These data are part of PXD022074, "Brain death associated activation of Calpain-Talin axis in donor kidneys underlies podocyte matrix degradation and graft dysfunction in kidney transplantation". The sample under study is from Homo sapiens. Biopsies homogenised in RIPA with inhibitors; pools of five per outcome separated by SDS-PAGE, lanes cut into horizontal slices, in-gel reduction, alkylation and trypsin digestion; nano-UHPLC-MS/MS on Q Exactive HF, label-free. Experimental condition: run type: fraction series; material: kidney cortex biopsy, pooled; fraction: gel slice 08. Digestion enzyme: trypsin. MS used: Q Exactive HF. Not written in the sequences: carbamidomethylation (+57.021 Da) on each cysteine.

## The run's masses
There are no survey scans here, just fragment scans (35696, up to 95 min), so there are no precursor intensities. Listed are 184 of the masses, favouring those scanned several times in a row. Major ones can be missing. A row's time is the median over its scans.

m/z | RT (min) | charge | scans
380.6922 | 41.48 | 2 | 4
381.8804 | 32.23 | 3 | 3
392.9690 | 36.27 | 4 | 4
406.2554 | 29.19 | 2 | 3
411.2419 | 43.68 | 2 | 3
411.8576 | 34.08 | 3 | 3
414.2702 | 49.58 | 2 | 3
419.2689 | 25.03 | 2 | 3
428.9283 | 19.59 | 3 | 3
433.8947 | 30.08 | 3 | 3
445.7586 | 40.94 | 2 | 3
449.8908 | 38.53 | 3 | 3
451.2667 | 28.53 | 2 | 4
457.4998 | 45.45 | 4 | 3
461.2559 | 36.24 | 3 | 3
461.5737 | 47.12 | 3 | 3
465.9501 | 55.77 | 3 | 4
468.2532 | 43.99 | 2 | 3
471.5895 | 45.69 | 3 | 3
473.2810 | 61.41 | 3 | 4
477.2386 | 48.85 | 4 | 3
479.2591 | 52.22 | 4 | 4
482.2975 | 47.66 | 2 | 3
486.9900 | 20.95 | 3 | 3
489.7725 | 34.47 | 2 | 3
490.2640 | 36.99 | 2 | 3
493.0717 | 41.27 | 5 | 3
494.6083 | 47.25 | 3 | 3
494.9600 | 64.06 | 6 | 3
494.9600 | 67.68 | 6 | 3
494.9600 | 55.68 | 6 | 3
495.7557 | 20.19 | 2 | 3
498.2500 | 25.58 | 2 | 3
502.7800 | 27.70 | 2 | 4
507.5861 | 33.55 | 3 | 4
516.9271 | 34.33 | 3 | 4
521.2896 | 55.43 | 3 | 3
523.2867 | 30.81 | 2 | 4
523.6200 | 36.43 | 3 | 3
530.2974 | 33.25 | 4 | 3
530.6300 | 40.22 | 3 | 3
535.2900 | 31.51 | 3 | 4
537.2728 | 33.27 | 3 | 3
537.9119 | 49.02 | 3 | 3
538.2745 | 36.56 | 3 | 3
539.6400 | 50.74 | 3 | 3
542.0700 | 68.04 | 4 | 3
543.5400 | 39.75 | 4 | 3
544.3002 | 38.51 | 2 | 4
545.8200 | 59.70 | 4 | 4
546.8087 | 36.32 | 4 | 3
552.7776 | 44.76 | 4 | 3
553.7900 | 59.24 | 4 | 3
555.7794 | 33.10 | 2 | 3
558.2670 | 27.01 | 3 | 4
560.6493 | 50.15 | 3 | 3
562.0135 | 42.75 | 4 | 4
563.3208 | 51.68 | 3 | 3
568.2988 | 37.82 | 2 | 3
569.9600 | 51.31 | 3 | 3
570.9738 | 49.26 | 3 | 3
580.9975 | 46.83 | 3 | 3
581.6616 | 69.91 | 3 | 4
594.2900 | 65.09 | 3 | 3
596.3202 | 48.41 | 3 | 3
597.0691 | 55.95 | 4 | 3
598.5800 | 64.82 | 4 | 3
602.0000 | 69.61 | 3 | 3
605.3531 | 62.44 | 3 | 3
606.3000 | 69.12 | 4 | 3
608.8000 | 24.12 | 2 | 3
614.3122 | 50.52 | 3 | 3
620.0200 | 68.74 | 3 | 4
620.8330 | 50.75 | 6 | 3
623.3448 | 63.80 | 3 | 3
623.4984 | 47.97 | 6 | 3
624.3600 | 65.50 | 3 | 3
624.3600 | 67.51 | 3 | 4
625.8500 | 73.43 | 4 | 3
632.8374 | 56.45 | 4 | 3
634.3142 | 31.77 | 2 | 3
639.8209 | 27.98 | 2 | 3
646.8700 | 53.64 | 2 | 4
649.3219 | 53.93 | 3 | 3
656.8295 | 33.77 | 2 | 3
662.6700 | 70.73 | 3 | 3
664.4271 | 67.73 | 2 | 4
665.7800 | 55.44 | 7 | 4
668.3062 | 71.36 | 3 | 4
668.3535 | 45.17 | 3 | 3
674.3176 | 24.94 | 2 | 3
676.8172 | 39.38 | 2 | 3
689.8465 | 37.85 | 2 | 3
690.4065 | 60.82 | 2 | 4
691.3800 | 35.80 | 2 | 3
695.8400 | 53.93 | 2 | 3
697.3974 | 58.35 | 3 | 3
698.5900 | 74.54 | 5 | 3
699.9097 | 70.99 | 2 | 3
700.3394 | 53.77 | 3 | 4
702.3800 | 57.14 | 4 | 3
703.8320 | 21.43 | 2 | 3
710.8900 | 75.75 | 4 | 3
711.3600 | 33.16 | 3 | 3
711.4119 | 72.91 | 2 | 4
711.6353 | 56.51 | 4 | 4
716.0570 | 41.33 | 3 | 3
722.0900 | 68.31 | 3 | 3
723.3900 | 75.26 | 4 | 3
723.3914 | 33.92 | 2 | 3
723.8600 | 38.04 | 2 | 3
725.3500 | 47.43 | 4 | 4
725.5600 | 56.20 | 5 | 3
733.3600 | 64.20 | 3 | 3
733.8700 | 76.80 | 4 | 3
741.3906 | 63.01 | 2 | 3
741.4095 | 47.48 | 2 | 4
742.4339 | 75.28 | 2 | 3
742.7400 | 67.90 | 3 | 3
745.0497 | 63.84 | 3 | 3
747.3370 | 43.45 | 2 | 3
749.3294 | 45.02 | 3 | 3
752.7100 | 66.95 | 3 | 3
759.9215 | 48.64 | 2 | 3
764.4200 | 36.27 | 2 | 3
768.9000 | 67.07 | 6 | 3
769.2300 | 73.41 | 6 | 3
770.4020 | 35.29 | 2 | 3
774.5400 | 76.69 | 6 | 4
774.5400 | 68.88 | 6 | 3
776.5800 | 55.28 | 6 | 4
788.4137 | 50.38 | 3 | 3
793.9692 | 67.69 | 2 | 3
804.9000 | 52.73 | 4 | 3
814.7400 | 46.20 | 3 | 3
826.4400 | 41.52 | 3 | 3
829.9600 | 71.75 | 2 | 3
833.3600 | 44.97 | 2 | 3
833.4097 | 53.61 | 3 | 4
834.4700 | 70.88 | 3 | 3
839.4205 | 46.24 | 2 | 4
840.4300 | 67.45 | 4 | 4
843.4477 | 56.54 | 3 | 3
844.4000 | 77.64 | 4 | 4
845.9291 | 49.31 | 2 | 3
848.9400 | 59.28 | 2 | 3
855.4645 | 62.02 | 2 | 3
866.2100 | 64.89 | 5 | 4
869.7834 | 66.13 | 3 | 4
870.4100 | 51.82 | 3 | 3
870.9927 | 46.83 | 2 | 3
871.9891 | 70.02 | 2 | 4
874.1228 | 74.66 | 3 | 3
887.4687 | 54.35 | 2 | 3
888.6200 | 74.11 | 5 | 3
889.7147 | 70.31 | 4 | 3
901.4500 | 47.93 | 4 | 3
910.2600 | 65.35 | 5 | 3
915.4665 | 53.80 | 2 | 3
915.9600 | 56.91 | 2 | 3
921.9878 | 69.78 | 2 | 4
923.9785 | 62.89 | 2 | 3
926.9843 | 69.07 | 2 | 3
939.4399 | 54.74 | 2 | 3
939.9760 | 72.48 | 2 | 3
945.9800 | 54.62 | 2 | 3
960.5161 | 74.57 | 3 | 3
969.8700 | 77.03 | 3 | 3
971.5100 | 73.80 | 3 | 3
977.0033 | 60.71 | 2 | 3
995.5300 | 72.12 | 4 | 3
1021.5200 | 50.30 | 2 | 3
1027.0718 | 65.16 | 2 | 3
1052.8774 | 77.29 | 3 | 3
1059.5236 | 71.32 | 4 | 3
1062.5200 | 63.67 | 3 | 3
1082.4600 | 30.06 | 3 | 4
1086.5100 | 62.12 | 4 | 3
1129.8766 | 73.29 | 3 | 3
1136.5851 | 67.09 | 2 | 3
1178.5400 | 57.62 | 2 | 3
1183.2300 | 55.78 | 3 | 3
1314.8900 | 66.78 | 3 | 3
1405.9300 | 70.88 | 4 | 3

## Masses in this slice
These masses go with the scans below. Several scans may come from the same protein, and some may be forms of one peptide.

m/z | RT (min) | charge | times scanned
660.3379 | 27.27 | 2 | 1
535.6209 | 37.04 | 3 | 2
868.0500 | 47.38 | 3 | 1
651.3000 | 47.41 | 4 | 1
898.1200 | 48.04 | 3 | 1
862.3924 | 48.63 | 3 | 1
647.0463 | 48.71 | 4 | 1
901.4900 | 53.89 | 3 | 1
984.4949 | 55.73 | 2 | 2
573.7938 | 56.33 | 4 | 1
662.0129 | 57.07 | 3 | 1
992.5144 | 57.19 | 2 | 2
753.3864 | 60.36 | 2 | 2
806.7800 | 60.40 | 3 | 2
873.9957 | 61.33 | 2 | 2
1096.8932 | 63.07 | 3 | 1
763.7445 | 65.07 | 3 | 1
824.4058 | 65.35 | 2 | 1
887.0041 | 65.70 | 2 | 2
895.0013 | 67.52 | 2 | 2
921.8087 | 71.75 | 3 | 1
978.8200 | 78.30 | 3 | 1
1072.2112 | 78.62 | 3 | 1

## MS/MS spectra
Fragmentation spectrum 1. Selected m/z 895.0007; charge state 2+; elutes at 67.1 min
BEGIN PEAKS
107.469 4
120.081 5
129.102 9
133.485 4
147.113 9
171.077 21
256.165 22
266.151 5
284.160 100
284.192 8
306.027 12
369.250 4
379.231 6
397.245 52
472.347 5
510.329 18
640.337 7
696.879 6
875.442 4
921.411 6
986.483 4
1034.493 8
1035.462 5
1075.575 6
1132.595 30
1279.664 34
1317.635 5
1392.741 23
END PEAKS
Peak identities: 147.113 y1 +K | 472.347 y4 +LLV | 1075.575 y9 | 1132.595 y10 +G | 1279.664 y11 +F | 640.337 y11++ | 1392.741 y12 +L | 696.879 y12++ | 171.077 b2 +(+42.01)-AG | 284.160 b3 +L | 397.245 b4 +I | 510.329 b5 +L | 1317.635 b12 | 129.102 y1-H2O | 266.151 b3-H2O | 379.231 b4-H2O | 256.165 a3 | 369.250 a4 | 120.081 imm(F)
Peptide: (+42.01)-AGLILFGNDDKMLLVK
Confidence in the match: 90%
Alternative assignments: none found
Protein: Cytosolic 10-formyltetrahydrofolate dehydrogenase (ALDH1L1, O75891)

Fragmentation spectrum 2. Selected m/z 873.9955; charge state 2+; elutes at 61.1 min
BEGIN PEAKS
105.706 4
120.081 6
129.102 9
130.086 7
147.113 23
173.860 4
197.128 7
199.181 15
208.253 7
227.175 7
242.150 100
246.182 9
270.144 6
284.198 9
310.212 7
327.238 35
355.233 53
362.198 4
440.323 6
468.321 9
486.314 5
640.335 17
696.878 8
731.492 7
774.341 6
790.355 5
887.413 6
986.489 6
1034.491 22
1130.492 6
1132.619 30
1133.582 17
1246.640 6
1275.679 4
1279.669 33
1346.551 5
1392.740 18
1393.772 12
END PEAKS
Against scan 1, the neutral mass is about 42.01 Da lighter. Recurring here: scan 1's y1, y10, y11, y11++, y12 and y12++. Moved by the same mass: scan 1's b3 to 242.150, b4 to 355.233, b5 to 468.321.
Peak identities: 147.113 y1 +K | 246.182 y2 +V | 731.492 y6 | 1132.619 y10 | 1279.669 y11 +F | 640.335 y11++ | 1392.740 y12 +L | 696.878 y12++ | 242.150 b3 +AGL | 355.233 b4 +I | 468.321 b5 +L | 129.102 y1-H2O | 130.086 y1-NH3 | 327.238 a4 | 440.323 a5 | 199.181 int(LI-CO) | 227.175 int(LI) | 284.198 int(GLI) | 486.314 int(KMLL) | 120.081 imm(F)
Peptide: AGLILFGNDDKMLLVK
Confidence in the match: 90%
Alternative assignments: none found
Protein: Cytosolic 10-formyltetrahydrofolate dehydrogenase (ALDH1L1, O75891)

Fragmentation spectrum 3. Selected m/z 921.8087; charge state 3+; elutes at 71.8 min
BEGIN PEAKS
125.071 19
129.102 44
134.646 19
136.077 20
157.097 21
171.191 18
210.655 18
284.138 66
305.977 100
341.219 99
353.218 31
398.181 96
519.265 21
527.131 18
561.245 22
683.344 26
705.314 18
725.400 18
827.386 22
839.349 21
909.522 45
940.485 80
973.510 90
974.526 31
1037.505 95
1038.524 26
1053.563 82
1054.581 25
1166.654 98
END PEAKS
Peak identities: 827.386 y6 | 1037.505 y8 +PL | 519.265 y8++ | 940.485 b9 | 1053.563 b10 +I | 1166.654 b11 +I | 725.400 b13++ +PW | 129.102 y1-H2O | 973.510 y8-CH4SO | 353.218 int(PVGV) | 398.181 int(PWN) | 561.245 int(PWNY) | 136.077 imm(Y)
Peptide: KEPVGVCGIIIPWNYPLM(+15.99)M(+15.99)LSWK
Confidence in the match: 90%
Alternative assignments: none found
Protein: Cytosolic 10-formyltetrahydrofolate dehydrogenase (ALDH1L1, O75891)

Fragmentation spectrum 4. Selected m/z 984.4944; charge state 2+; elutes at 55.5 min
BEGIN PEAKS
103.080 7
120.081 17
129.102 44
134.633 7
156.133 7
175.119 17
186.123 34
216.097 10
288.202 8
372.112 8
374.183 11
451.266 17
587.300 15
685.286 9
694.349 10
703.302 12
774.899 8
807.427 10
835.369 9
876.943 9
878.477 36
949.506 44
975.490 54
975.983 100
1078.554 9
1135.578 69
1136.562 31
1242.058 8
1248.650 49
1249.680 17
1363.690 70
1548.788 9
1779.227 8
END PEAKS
Peak identities: 175.119 y1 +R | 288.202 y2 +L | 451.266 y3 +Y | 694.349 y5 +NE | 807.427 y6 +L | 878.477 y7 +A | 949.506 y8 +A | 1078.554 y9 +E | 1135.578 y10 +G | 1248.650 y11 +L | 1363.690 y12 +D | 1548.788 y14 +GK | 774.899 y14++ | 876.943 y16++ +GF | 216.097 b2 +QS | 587.300 b6-H2O | 703.302 b7-NH3 | 975.490 parent-H2O++ | 975.983 parent-NH3++ | 186.123 int(GK) | 120.081 imm(F)
Peptide: QSGFGKDLGEAALNEYLR
Confidence in the match: 99%
Alternative assignments: none found
Protein: Cytosolic 10-formyltetrahydrofolate dehydrogenase (ALDH1L1, O75891)

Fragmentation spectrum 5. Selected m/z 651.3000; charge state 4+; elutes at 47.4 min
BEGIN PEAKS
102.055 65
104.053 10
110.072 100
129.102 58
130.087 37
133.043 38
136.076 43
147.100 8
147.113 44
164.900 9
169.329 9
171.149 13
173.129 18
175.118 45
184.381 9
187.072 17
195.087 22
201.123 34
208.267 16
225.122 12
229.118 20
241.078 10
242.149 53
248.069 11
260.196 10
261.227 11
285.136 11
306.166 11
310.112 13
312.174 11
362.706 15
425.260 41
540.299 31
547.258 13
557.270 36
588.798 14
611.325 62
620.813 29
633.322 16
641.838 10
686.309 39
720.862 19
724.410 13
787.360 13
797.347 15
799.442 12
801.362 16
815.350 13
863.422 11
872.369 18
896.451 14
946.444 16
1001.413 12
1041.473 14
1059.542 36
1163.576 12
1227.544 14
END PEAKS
Peak identities: 175.118 y1 +R | 720.862 y12++ | 557.270 b5 | 686.309 b6 +E | 815.350 b7 +E | 872.369 b8 +G | 1001.413 b9 +E | 799.442 y7-CH4SO | 797.347 b7-H2O | 787.360 a7 | 102.055 imm(E) | 104.053 imm(M) | 133.043 imm(C(cam)) | 136.076 imm(Y)
Peptide: LRGDDEEGECSIDYVEM(+15.99)AVNKR as its M+1 isotope
Confidence in the match: 90%
Alternative assignments: none found
Protein: Cytosolic 10-formyltetrahydrofolate dehydrogenase (ALDH1L1, O75891)

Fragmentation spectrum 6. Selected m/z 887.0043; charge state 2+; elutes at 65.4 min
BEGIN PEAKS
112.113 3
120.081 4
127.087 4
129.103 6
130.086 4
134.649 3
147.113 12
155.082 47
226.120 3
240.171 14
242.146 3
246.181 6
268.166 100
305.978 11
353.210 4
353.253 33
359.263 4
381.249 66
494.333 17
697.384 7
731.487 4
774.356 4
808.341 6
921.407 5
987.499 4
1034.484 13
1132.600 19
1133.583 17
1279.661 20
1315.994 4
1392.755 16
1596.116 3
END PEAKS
Compared with scan 2, the neutral mass is about 26.02 Da heavier. Shared peaks include that scan's y1, y2, y6, y10, y11 and y12. Moved by the same mass: scan 2's b3 to 268.166, b4 to 381.249, b5 to 494.333.
Peak identities: 147.113 y1 +K | 246.181 y2 +V | 359.263 y3 +L | 731.487 y6 +KML | 1132.600 y10 | 1279.661 y11 +F | 1392.755 y12 +L | 155.082 b2 +(+26.02)-AG | 268.166 b3 +L | 381.249 b4 +I | 494.333 b5 +L | 129.103 y1-H2O | 130.086 y1-NH3 | 127.087 a2 | 240.171 a3 | 353.253 a4 | 120.081 imm(F)
Peptide: (+26.02)-AGLILFGNDDKMLLVK
Confidence in the match: 90%
Alternative assignments: none found
Protein: Cytosolic 10-formyltetrahydrofolate dehydrogenase (ALDH1L1, O75891)

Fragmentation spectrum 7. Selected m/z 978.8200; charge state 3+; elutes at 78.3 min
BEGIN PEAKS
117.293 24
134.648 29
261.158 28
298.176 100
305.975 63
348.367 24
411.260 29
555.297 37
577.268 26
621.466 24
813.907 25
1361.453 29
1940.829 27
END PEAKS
Peak identities: 261.158 y2 +NK | 555.297 y4 +FF | 298.176 b3 +SPL | 411.260 b4 +I
Peptide: SPLIIFADCDLNKAVQMGMSSVFFNK as its M+2 isotope
Confidence in the match: 50%
Alternative assignments: SPLIIFADCDLN(+0.98)KAVQMGMSSVFFNK as its M+1 isotope (10%)
Protein: Cytosolic 10-formyltetrahydrofolate dehydrogenase (ALDH1L1, O75891), if the peptide is right

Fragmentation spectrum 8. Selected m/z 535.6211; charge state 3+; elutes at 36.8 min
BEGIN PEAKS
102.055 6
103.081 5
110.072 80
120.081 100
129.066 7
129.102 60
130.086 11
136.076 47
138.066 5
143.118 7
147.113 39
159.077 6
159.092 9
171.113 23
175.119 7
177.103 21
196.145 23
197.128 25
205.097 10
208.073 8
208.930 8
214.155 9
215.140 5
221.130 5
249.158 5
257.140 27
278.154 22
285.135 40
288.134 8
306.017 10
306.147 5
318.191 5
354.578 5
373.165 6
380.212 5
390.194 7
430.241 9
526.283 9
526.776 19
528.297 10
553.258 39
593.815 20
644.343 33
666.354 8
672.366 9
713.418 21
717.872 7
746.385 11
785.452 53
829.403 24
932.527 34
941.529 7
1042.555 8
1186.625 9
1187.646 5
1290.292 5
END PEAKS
Peak identities: 147.113 y1 +K | 278.154 y2 +M | 528.297 y4 +HI | 713.418 y6 +GK | 941.529 y8 +EV | 1186.625 y11 +GST | 593.815 y11++ | 644.343 y12++ +T | 717.872 y13++ +F | 746.385 y14++ +G | 171.113 b2 +IG | 129.102 y1-H2O | 130.086 y1-NH3 | 143.118 a2 | 159.077 int(TG) | 177.103 int(GF-CO) | 205.097 int(GF) | 288.134 int(GFT-H2O) | 306.147 int(GFT) | 102.055 imm(E) | 110.072 imm(H) | 120.081 imm(F)
Peptide: IGFTGSTEVGKHIMK
Confidence in the match: 99%
Alternative assignments: none found
Protein: Cytosolic 10-formyltetrahydrofolate dehydrogenase (ALDH1L1, O75891)

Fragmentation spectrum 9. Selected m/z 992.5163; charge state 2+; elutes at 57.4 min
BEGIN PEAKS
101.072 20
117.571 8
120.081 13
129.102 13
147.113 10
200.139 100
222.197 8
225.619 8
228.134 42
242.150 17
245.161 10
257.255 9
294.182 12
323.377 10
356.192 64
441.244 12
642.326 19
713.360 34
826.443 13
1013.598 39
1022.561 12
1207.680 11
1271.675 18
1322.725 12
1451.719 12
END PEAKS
Peak identities: 147.113 y1 +K | 294.182 y2 +F | 441.244 y3 +F | 642.326 y5 +SN | 826.443 y7 +LA | 228.134 b2 +NI | 356.192 b3 +Q | 713.360 b6 +LED | 1271.675 b11 | 129.102 y1-H2O | 1207.680 y11-CH4SO | 200.139 a2 | 242.150 int(IQ) | 101.072 imm(Q) | 120.081 imm(F)
Peptide: NIQLEDGKM(+15.99)ILASNFFK
Confidence in the match: 99%
Alternative assignments: none found
Protein: Cytosolic 10-formyltetrahydrofolate dehydrogenase (ALDH1L1, O75891)

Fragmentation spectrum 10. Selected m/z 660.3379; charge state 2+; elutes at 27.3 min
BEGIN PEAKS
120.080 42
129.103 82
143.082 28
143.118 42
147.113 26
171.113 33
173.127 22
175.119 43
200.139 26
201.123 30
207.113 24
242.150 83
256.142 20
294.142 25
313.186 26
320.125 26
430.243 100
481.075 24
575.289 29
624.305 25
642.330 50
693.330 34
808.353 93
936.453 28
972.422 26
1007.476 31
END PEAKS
Peak identities: 175.119 y1 +R | 693.330 y6 | 808.353 y7 +D | 936.453 y8 +K | 575.289 y11++ +AAA | 171.113 b2 +AV | 242.150 b3 +A | 313.186 b4 +A | 143.118 a2 | 143.082 int(AA) | 200.139 int(AK) | 120.080 imm(F)
Peptide: AVAAAKDAFENGR
Confidence in the match: 99%
Alternative assignments: none found
Protein: Cytosolic 10-formyltetrahydrofolate dehydrogenase (ALDH1L1, O75891)

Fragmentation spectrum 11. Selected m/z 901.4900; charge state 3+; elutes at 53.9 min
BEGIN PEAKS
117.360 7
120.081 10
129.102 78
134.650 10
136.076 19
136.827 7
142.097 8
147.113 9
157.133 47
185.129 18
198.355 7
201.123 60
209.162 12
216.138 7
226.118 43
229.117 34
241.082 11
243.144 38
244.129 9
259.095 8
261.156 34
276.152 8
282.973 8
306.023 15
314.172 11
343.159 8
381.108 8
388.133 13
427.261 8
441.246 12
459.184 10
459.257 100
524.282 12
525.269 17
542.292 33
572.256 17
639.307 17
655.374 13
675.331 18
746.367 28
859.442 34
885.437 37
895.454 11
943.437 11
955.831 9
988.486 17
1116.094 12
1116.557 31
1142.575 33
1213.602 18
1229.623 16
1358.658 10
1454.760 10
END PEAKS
Peak identities: 147.113 y1 +K | 261.156 y2 +N | 525.269 y4 +TY | 639.307 y5 +N | 885.437 y7 +FV | 1142.575 y10 +GTV | 1213.602 y11 +A | 1454.760 y13 +LQ | 1116.094 y20++ | 229.117 b2 +DI | 343.159 b3 +N | 542.292 b5 +KA | 655.374 b6 +L | 459.257 b8++ +YV | 129.102 y1-H2O | 243.144 y2-H2O | 244.129 y2-NH3 | 524.282 b5-H2O | 201.123 a2 | 895.454 parent-NH3+++ | 157.133 int(AL-CO) | 185.129 int(AL) | 120.081 imm(F) | 136.076 imm(Y)
Peptide: DINKALYVSDKLQAGTVFVNTYNK as its M+1 isotope
Confidence in the match: 99%
Alternative assignments: none found
Protein: Cytosolic 10-formyltetrahydrofolate dehydrogenase (ALDH1L1, O75891)

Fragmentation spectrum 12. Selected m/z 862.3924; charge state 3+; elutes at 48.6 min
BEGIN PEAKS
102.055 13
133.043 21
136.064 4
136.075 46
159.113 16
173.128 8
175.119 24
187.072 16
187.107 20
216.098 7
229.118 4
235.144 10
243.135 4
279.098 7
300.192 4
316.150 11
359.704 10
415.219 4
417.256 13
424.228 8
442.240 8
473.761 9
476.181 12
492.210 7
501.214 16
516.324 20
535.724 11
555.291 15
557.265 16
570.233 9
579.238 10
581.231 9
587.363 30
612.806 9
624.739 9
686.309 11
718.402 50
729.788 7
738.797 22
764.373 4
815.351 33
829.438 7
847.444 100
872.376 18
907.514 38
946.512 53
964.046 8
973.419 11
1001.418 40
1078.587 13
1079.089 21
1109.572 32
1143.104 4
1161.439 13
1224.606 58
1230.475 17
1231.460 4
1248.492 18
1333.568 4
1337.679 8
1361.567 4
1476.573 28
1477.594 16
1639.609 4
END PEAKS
Peak identities: 175.119 y1 +R | 417.256 y3 +NK | 516.324 y4 +V | 587.363 y5 +A | 718.402 y6 +M | 359.704 y6++ | 847.444 y7 +E | 424.228 y7++ | 946.512 y8 +V | 473.761 y8++ | 1109.572 y9 +Y | 555.291 y9++ | 1224.606 y10 +D | 612.806 y10++ | 1337.679 y11 +I | 442.240 b4 | 557.265 b5 +D | 686.309 b6 +E | 815.351 b7 +E | 872.376 b8 +G | 1001.418 b9 +E | 501.214 b9++ | 1161.439 b10 +C | 581.231 b10++ | 1248.492 b11 +S | 624.739 b11++ | 1361.567 b12 +I | 1476.573 b13 +D | 738.797 b13++ | 829.438 y7-H2O | 415.219 y7-H2O++ | 492.210 b9-H2O++ | 1230.475 b11-H2O | 1231.460 b11-NH3 | 729.788 b13-H2O++ | 973.419 a9 | 1333.568 a12 | 187.072 int(EG) | 229.118 int(ID) | 279.098 int(DY) | 316.150 int(SID) | 476.181 int(CSID) | 102.055 imm(E) | 133.043 imm(C(cam)) | 136.075 imm(Y)
Peptide: LRGDDEEGECSIDYVEMAVNKR
Confidence in the match: 99%
Alternative assignments: none found
Protein: Cytosolic 10-formyltetrahydrofolate dehydrogenase (ALDH1L1, O75891)

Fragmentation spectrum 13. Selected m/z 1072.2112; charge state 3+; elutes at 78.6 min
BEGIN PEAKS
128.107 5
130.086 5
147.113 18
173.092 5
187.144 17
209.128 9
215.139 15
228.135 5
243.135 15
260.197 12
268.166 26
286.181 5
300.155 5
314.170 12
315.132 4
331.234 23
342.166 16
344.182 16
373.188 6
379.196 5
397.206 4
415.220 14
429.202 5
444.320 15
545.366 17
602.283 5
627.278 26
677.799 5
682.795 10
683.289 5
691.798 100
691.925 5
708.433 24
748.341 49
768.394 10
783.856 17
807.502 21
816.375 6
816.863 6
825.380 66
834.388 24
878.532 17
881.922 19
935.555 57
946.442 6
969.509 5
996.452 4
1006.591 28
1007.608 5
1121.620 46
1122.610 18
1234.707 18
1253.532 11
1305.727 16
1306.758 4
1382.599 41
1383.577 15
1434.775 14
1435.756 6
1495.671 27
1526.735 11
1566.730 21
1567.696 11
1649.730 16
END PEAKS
Peak identities: 147.113 y1 +K | 260.197 y2 +L | 331.234 y3 +A | 444.320 y4 +L | 545.366 y5 +T | 708.433 y6 +Y | 807.502 y7 +V | 878.532 y8 +A | 935.555 y9 +G | 1006.591 y10 +A | 1121.620 y11 +D | 1234.707 y12 +L | 1305.727 y13 +A | 1434.775 y14 +E | 342.166 b3 +(+42.01)-LAD | 602.283 b5 +LM(+15.99) | 996.452 b8 +EQH | 1253.532 b10 +QE | 627.278 b10++ | 1382.599 b11 +E | 691.798 b11++ | 1495.671 b12 +L | 748.341 b12++ | 1566.730 b13 +A | 783.856 b13++ | 834.388 b14++ +T | 130.086 y1-NH3 | 209.128 b2-H2O | 682.795 b11-H2O++ | 683.289 b11-NH3++ | 1649.730 b14-H2O | 825.380 b14-H2O++ | 881.922 b15-H2O++ | 946.442 b16-H2O++ | 128.107 a1 | 314.170 a3 | 173.092 int(AT) | 187.144 int(TI-CO) | 215.139 int(TI) | 228.135 int(GAV) | 243.135 int(EL) | 300.155 int(ADL) | 315.132 int(DAGA) | 344.182 int(TIE) | 415.220 int(ELAT)
Peptide: (+42.01)-LADLM(+15.99)EQHQEELATIEALDAGAVYTLALK
Confidence in the match: 45%
Alternative assignments: none found
Protein: Cytosolic 10-formyltetrahydrofolate dehydrogenase (ALDH1L1, O75891), if the peptide is right

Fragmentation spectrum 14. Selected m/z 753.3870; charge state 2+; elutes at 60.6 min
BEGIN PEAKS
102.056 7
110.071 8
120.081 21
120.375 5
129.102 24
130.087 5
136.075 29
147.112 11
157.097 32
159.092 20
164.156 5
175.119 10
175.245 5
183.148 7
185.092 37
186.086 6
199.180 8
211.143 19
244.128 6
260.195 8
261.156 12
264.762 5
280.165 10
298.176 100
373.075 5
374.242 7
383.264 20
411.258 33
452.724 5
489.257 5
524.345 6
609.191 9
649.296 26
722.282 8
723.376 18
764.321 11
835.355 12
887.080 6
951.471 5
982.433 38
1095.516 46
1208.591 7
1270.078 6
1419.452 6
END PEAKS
Peak identities: 147.112 y1 +K | 261.156 y2 +N | 374.242 y3 +L | 489.257 y4 +D | 649.296 y5 +C | 764.321 y6 +D | 835.355 y7 +A | 982.433 y8 +F | 1095.516 y9 +I | 1208.591 y10 +I | 185.092 b2 +SP | 298.176 b3 +L | 411.258 b4 +I | 524.345 b5 +I | 129.102 y1-H2O | 130.087 y1-NH3 | 244.128 y2-NH3 | 280.165 b3-H2O | 157.097 a2 | 383.264 a4 | 183.148 int(PL-CO) | 211.143 int(PL) | 120.081 imm(F)
Peptide: SPLIIFADCDLNK
Confidence in the match: 99%
Alternative assignments: none found
Protein: Cytosolic 10-formyltetrahydrofolate dehydrogenase (ALDH1L1, O75891)

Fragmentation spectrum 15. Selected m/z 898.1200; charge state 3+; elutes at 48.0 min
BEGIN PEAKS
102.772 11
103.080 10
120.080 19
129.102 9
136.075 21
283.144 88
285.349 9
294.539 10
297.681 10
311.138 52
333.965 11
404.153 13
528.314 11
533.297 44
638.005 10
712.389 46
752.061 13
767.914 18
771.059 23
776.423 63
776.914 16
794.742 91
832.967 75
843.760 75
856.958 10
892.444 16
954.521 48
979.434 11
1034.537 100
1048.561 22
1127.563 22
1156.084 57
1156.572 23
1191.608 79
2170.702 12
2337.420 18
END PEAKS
Peak identities: 533.297 y9++ | 712.389 y13++ | 776.423 y14++ +Q | 832.967 y15++ +I | 954.521 y17++ +DK | 1034.537 y18++ +C | 1156.084 y20++ +GW | 771.059 y20+++ | 1191.608 y21++ +A | 794.742 y21+++ | 843.760 y22+++ +F | 311.138 b2 +YF | 1048.561 y9-NH3 | 283.144 a2 | 892.444 parent-NH3+++ | 120.080 imm(F) | 136.075 imm(Y)
Peptide: YFAGWCDKIQGSTIPINQARPNR
Confidence in the match: 90%
Alternative assignments: none found
Protein: Cytosolic 10-formyltetrahydrofolate dehydrogenase (ALDH1L1, O75891) (or a close relative)

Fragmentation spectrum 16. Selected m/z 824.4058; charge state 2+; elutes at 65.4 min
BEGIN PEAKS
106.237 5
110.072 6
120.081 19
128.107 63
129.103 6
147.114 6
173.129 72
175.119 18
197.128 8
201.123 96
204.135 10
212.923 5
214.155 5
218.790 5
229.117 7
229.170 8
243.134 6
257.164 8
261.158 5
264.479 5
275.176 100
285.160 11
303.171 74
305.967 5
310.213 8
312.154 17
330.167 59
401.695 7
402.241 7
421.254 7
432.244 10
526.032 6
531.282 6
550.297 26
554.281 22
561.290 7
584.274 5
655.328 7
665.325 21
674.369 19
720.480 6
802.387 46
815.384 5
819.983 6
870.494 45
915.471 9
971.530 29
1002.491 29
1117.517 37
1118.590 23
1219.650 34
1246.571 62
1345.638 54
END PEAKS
Peak identities: 175.119 y1 +R | 421.254 y3 +FV | 550.297 y4 +E | 665.325 y5 +D | 802.387 y6 +H | 401.695 y6++ | 915.471 y7 +I | 1002.491 y8 +S | 1117.517 y9 +D | 1246.571 y10 +E | 1345.638 y11 +V | 303.171 b2 +(+42.01)-LF | 402.241 b3 +V | 531.282 b4 +E | 257.164 y2-NH3 | 285.160 b2-H2O | 128.107 a1 | 275.176 a2 | 173.129 int(SI-CO) | 201.123 int(SI) | 229.117 int(VE) | 110.072 imm(H) | 120.081 imm(F)
Peptide: (+42.01)-LFVEDSIHDEFVR
Confidence in the match: 75%
Alternative assignments: none found
Protein: Cytosolic 10-formyltetrahydrofolate dehydrogenase (ALDH1L1, O75891), if the peptide is right

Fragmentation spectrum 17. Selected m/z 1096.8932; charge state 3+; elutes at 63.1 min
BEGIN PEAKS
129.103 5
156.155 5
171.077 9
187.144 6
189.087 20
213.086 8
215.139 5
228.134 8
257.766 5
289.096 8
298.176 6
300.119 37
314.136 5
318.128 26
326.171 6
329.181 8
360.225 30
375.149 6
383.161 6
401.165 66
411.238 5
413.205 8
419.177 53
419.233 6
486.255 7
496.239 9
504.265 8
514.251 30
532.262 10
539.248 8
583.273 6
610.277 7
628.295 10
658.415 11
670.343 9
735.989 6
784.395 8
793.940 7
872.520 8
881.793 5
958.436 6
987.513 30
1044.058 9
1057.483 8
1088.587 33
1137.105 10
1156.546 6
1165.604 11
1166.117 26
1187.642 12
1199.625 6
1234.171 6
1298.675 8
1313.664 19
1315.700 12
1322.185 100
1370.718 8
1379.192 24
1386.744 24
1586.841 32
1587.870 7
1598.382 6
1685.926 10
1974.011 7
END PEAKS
Peak identities: 360.225 y4 | 658.415 y7 +KAV | 872.520 y9 +VD | 1088.587 y11 +TD | 1187.642 y12 +V | 1315.700 y13 +Q | 1386.744 y14 +A | 1586.841 y16 +SL | 793.940 y16++ | 1685.926 y17 +V | 1974.011 y19 +CQ | 987.513 y19++ | 1044.058 y20++ +I | 1137.105 y22++ +SV | 1165.604 y23++ +G | 1322.185 y26++ +PTD | 1379.192 y27++ +N | 189.087 b2 +TS | 318.128 b3 +E | 419.177 b4 +T | 532.262 b5 +I | 129.103 y1-H2O | 1298.675 y13-NH3 | 1313.664 y26-NH3++ | 1370.718 y27-NH3++ | 171.077 b2-H2O | 300.119 b3-H2O | 401.165 b4-H2O | 514.251 b5-H2O | 628.295 b6-H2O | 504.265 a5 | 187.144 int(TI-CO) | 215.139 int(TI) | 228.134 int(IN) | 289.096 int(CQ) | 329.181 int(TIN)
Peptide: TSETINPTDGSVICQVSLAQVTDVDKAVAAAK
Confidence in the match: 99%
Alternative assignments: none found
Protein: Cytosolic 10-formyltetrahydrofolate dehydrogenase (ALDH1L1, O75891)

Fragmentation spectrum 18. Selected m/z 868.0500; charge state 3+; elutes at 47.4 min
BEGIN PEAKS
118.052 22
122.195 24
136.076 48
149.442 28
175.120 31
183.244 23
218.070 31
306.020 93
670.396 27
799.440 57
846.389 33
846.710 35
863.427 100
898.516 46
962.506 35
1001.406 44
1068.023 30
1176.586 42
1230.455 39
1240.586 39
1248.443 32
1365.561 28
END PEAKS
Peak identities: 175.120 y1 +R | 863.427 y7 | 962.506 y8 +V | 1240.586 y10 +DY | 1001.406 b9 | 1248.443 b11 +CS | 670.396 y6-CH4SO | 846.389 y7-NH3 | 1176.586 y10-CH4SO | 1230.455 b11-H2O | 136.076 imm(Y)
Peptide: LRGDDEEGECSIDYVEM(+15.99)AVNKR as its M+1 isotope
Confidence in the match: 60%
Alternative assignments: none found
Protein: Cytosolic 10-formyltetrahydrofolate dehydrogenase (ALDH1L1, O75891), if the peptide is right

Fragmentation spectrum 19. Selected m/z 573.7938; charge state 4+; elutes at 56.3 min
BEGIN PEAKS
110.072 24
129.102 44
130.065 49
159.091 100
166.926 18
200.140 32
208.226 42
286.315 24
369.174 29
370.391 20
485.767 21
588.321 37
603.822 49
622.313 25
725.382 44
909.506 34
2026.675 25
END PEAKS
Peak identities: 588.321 y4 | 725.382 y5 +H | 909.506 y7 +AI | 603.822 y10++ +PAE | 200.140 int(AK) | 369.174 int(PAEA) | 110.072 imm(H) | 159.091 imm(W)
Peptide: ETAKINWDQPAEAIHNWIR
Confidence in the match: 60%
Alternative assignments: none found
Protein: Cytosolic 10-formyltetrahydrofolate dehydrogenase (ALDH1L1, O75891), if the peptide is right

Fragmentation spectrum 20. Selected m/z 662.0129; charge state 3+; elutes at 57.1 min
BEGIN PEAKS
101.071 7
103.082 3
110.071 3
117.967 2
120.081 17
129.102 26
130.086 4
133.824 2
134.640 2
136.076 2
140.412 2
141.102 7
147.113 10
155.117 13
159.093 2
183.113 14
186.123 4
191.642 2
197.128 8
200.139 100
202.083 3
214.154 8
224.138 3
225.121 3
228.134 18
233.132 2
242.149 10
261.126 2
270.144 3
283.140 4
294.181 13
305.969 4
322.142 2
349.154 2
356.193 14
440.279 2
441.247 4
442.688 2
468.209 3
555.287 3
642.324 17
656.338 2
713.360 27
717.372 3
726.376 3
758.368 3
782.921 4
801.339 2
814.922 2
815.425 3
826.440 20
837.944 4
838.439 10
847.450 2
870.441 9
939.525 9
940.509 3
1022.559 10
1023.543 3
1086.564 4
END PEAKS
Same neutral mass as scan 9, at another charge and at about the same time. Recurring here: scan 9's b2, b3, y1, y2, y3, y5 and y7.
Peak identities: 147.113 y1 +K | 294.181 y2 +F | 441.247 y3 +F | 555.287 y4 +N | 642.324 y5 +S | 826.440 y7 +LA | 939.525 y8 +I | 1086.564 y9 +M(+15.99) | 758.368 y13++ | 814.922 y14++ +L | 228.134 b2 +NI | 356.193 b3 +Q | 129.102 y1-H2O | 130.086 y1-NH3 | 1022.559 y9-CH4SO | 726.376 y13-CH4SO++ | 782.921 y14-CH4SO++ | 870.441 y15-NH3++ | 200.139 a2 | 656.338 parent-NH3+++ | 186.123 int(GK) | 202.083 int(SN) | 214.154 int(IQ-CO) | 233.132 int(M(+15.99)I-CO) | 242.149 int(IQ) | 261.126 int(M(+15.99)I) | 101.071 imm(Q) | 120.081 imm(F) | 815.425 y14++ 13C
Peptide: NIQLEDGKM(+15.99)ILASNFFK
Confidence in the match: 99%
Alternative assignments: none found
Protein: Cytosolic 10-formyltetrahydrofolate dehydrogenase (ALDH1L1, O75891)

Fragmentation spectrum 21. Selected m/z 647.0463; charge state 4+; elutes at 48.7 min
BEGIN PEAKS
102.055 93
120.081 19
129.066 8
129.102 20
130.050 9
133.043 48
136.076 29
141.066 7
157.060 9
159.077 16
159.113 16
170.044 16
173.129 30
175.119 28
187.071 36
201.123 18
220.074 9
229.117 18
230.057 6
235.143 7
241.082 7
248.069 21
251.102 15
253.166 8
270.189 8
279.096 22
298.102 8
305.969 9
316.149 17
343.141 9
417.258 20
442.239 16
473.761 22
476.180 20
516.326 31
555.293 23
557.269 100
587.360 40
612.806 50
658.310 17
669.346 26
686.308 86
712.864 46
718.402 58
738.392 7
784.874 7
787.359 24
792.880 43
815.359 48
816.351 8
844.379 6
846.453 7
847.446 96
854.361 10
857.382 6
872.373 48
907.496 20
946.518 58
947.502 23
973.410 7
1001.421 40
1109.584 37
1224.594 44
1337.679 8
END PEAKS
The same neutral mass as scan 12, at another charge and at about the same time. The peaks in common include that scan's y7, y8, y8++, y9, y9++, y10, y10++ and y11.
Peak identities: 175.119 y1 +R | 417.258 y3 +NK | 516.326 y4 +V | 587.360 y5 +A | 718.402 y6 +M | 847.446 y7 +E | 946.518 y8 +V | 473.761 y8++ | 1109.584 y9 +Y | 555.293 y9++ | 1224.594 y10 +D | 612.806 y10++ | 1337.679 y11 +I | 669.346 y11++ | 712.864 y12++ +S | 792.880 y13++ +C | 270.189 b2 +LR | 442.239 b4 +GD | 557.269 b5 +D | 686.308 b6 +E | 815.359 b7 +E | 872.373 b8 +G | 1001.421 b9 +E | 253.166 b2-NH3 | 854.361 b8-H2O | 787.359 a7 | 844.379 a8 | 159.077 int(EG-CO) | 173.129 int(SI-CO) | 187.071 int(EG) | 201.123 int(SI) | 220.074 int(CS-CO) | 229.117 int(ID) | 248.069 int(CS) | 251.102 int(DY-CO) | 279.096 int(DY) | 316.149 int(SID) | 476.180 int(CSID) | 102.055 imm(E) | 133.043 imm(C(cam)) | 136.076 imm(Y)
Peptide: LRGDDEEGECSIDYVEMAVNKR
Confidence in the match: 99%
Alternative assignments: none found
Protein: Cytosolic 10-formyltetrahydrofolate dehydrogenase (ALDH1L1, O75891)

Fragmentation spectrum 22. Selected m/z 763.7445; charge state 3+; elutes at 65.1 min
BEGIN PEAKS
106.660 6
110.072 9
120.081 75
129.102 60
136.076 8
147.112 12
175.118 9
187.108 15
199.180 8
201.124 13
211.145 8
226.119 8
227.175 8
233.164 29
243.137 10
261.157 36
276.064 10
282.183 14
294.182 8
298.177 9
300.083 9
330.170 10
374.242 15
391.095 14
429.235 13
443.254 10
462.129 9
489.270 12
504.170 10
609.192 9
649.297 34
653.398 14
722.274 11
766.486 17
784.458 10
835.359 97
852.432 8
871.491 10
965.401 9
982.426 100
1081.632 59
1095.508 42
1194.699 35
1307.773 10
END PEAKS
Against scan 14, this peptide measures about 783.45 Da heavier. Recurring here: that scan's y1, y2, y3, y4, y5, y7, y8 and y9. Shifted by that mass: that scan's b3 to 1081.632 (b11 here), b4 to 1194.699 (b12 here), b5 to 1307.773 (b13 here).
Peak identities: 147.112 y1 +K | 261.157 y2 +N | 374.242 y3 +L | 489.270 y4 +D | 649.297 y5 +C | 835.359 y7 +AD | 982.426 y8 +F | 1095.508 y9 +I | 187.108 b2 +VS | 429.235 b4 +LE | 784.458 b8 | 871.491 b9 +S | 1081.632 b11 +PL | 1194.699 b12 +I | 1307.773 b13 +I | 129.102 y1-H2O | 965.401 y8-NH3 | 282.183 b3-H2O | 199.180 int(LI-CO) | 201.124 int(SL) | 211.145 int(PL) | 227.175 int(LI) | 243.137 int(LE) | 276.064 int(DC) | 298.177 int(SPL) | 391.095 int(DCD) | 443.254 int(SLEL) | 462.129 int(ADCD) | 120.081 imm(F)
Peptide: VSLELGGKSPLIIFADCDLNK
Confidence in the match: 99%
Alternative assignments: none found
Protein: Cytosolic 10-formyltetrahydrofolate dehydrogenase (ALDH1L1, O75891)

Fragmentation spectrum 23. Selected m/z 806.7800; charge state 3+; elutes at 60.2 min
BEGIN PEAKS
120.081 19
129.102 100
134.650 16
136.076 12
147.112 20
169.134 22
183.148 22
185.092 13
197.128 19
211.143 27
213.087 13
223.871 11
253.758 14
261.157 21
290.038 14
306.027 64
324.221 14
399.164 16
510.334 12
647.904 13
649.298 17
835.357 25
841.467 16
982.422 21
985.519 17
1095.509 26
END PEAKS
Peak identities: 147.112 y1 +K | 261.157 y2 +N | 649.298 y5 +CDL | 835.357 y7 +AD | 982.422 y8 +F | 1095.509 y9 +I | 129.102 y1-H2O | 211.143 b2-NH3 | 120.081 imm(F)
Peptide: KVSLELGGKSPLIIFADCDLNK as its M+1 isotope
Confidence in the match: 90%
Alternative assignments: none found
Protein: Cytosolic 10-formyltetrahydrofolate dehydrogenase (ALDH1L1, O75891)

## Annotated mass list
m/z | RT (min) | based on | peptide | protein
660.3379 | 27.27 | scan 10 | AVAAAKDAFENGR | ALDH1L1
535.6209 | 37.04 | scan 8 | IGFTGSTEVGKHIMK | ALDH1L1
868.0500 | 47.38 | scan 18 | LRGDDEEGECSIDYVEM(+15.99)AVNKR as its M+1 isotope (uncertain) | ALDH1L1, if the peptide is right
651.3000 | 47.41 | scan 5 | LRGDDEEGECSIDYVEM(+15.99)AVNKR as its M+1 isotope | ALDH1L1
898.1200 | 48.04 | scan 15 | YFAGWCDKIQGSTIPINQARPNR | ALDH1L1 (or a close relative)
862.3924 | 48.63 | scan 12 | LRGDDEEGECSIDYVEMAVNKR | ALDH1L1
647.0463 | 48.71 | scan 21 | LRGDDEEGECSIDYVEMAVNKR | ALDH1L1
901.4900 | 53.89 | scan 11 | DINKALYVSDKLQAGTVFVNTYNK as its M+1 isotope | ALDH1L1
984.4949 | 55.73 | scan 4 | QSGFGKDLGEAALNEYLR | ALDH1L1
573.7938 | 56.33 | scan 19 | ETAKINWDQPAEAIHNWIR (uncertain) | ALDH1L1, if the peptide is right
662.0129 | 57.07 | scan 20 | NIQLEDGKM(+15.99)ILASNFFK | ALDH1L1
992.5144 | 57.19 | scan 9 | NIQLEDGKM(+15.99)ILASNFFK | ALDH1L1
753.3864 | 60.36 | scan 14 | SPLIIFADCDLNK | ALDH1L1
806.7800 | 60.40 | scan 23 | KVSLELGGKSPLIIFADCDLNK as its M+1 isotope | ALDH1L1
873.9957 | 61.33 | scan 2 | AGLILFGNDDKMLLVK | ALDH1L1
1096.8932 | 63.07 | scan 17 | TSETINPTDGSVICQVSLAQVTDVDKAVAAAK | ALDH1L1
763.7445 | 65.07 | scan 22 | VSLELGGKSPLIIFADCDLNK | ALDH1L1
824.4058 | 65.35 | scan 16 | (+42.01)-LFVEDSIHDEFVR (uncertain) | ALDH1L1, if the peptide is right
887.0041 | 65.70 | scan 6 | (+26.02)-AGLILFGNDDKMLLVK | ALDH1L1
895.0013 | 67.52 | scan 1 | (+42.01)-AGLILFGNDDKMLLVK | ALDH1L1
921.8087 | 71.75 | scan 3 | KEPVGVCGIIIPWNYPLM(+15.99)M(+15.99)LSWK | ALDH1L1
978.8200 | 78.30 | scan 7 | SPLIIFADCDLNKAVQMGMSSVFFNK as its M+2 isotope (only a guess) | ALDH1L1, if the peptide is right
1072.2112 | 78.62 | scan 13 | (+42.01)-LADLM(+15.99)EQHQEELATIEALDAGAVYTLALK (only a guess) | ALDH1L1, if the peptide is right

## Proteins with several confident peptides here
- Scans 1, 2, 3, 4, 5, 6, 8, 9, 10, 11, 12, 14, 15, 17, 20, 21, 22 and 23: 13 peptides of Cytosolic 10-formyltetrahydrofolate dehydrogenase (ALDH1L1, O75891). These scans cover residues 275-307, 395-416, 438-476, 532-554, 561-583, 646-660, 669-690, 842-865 and 877-894 of its 902 residues. 1 of the peptides could also come from a close relative. Scans 7, 13, 16, 18 and 19 may belong here too.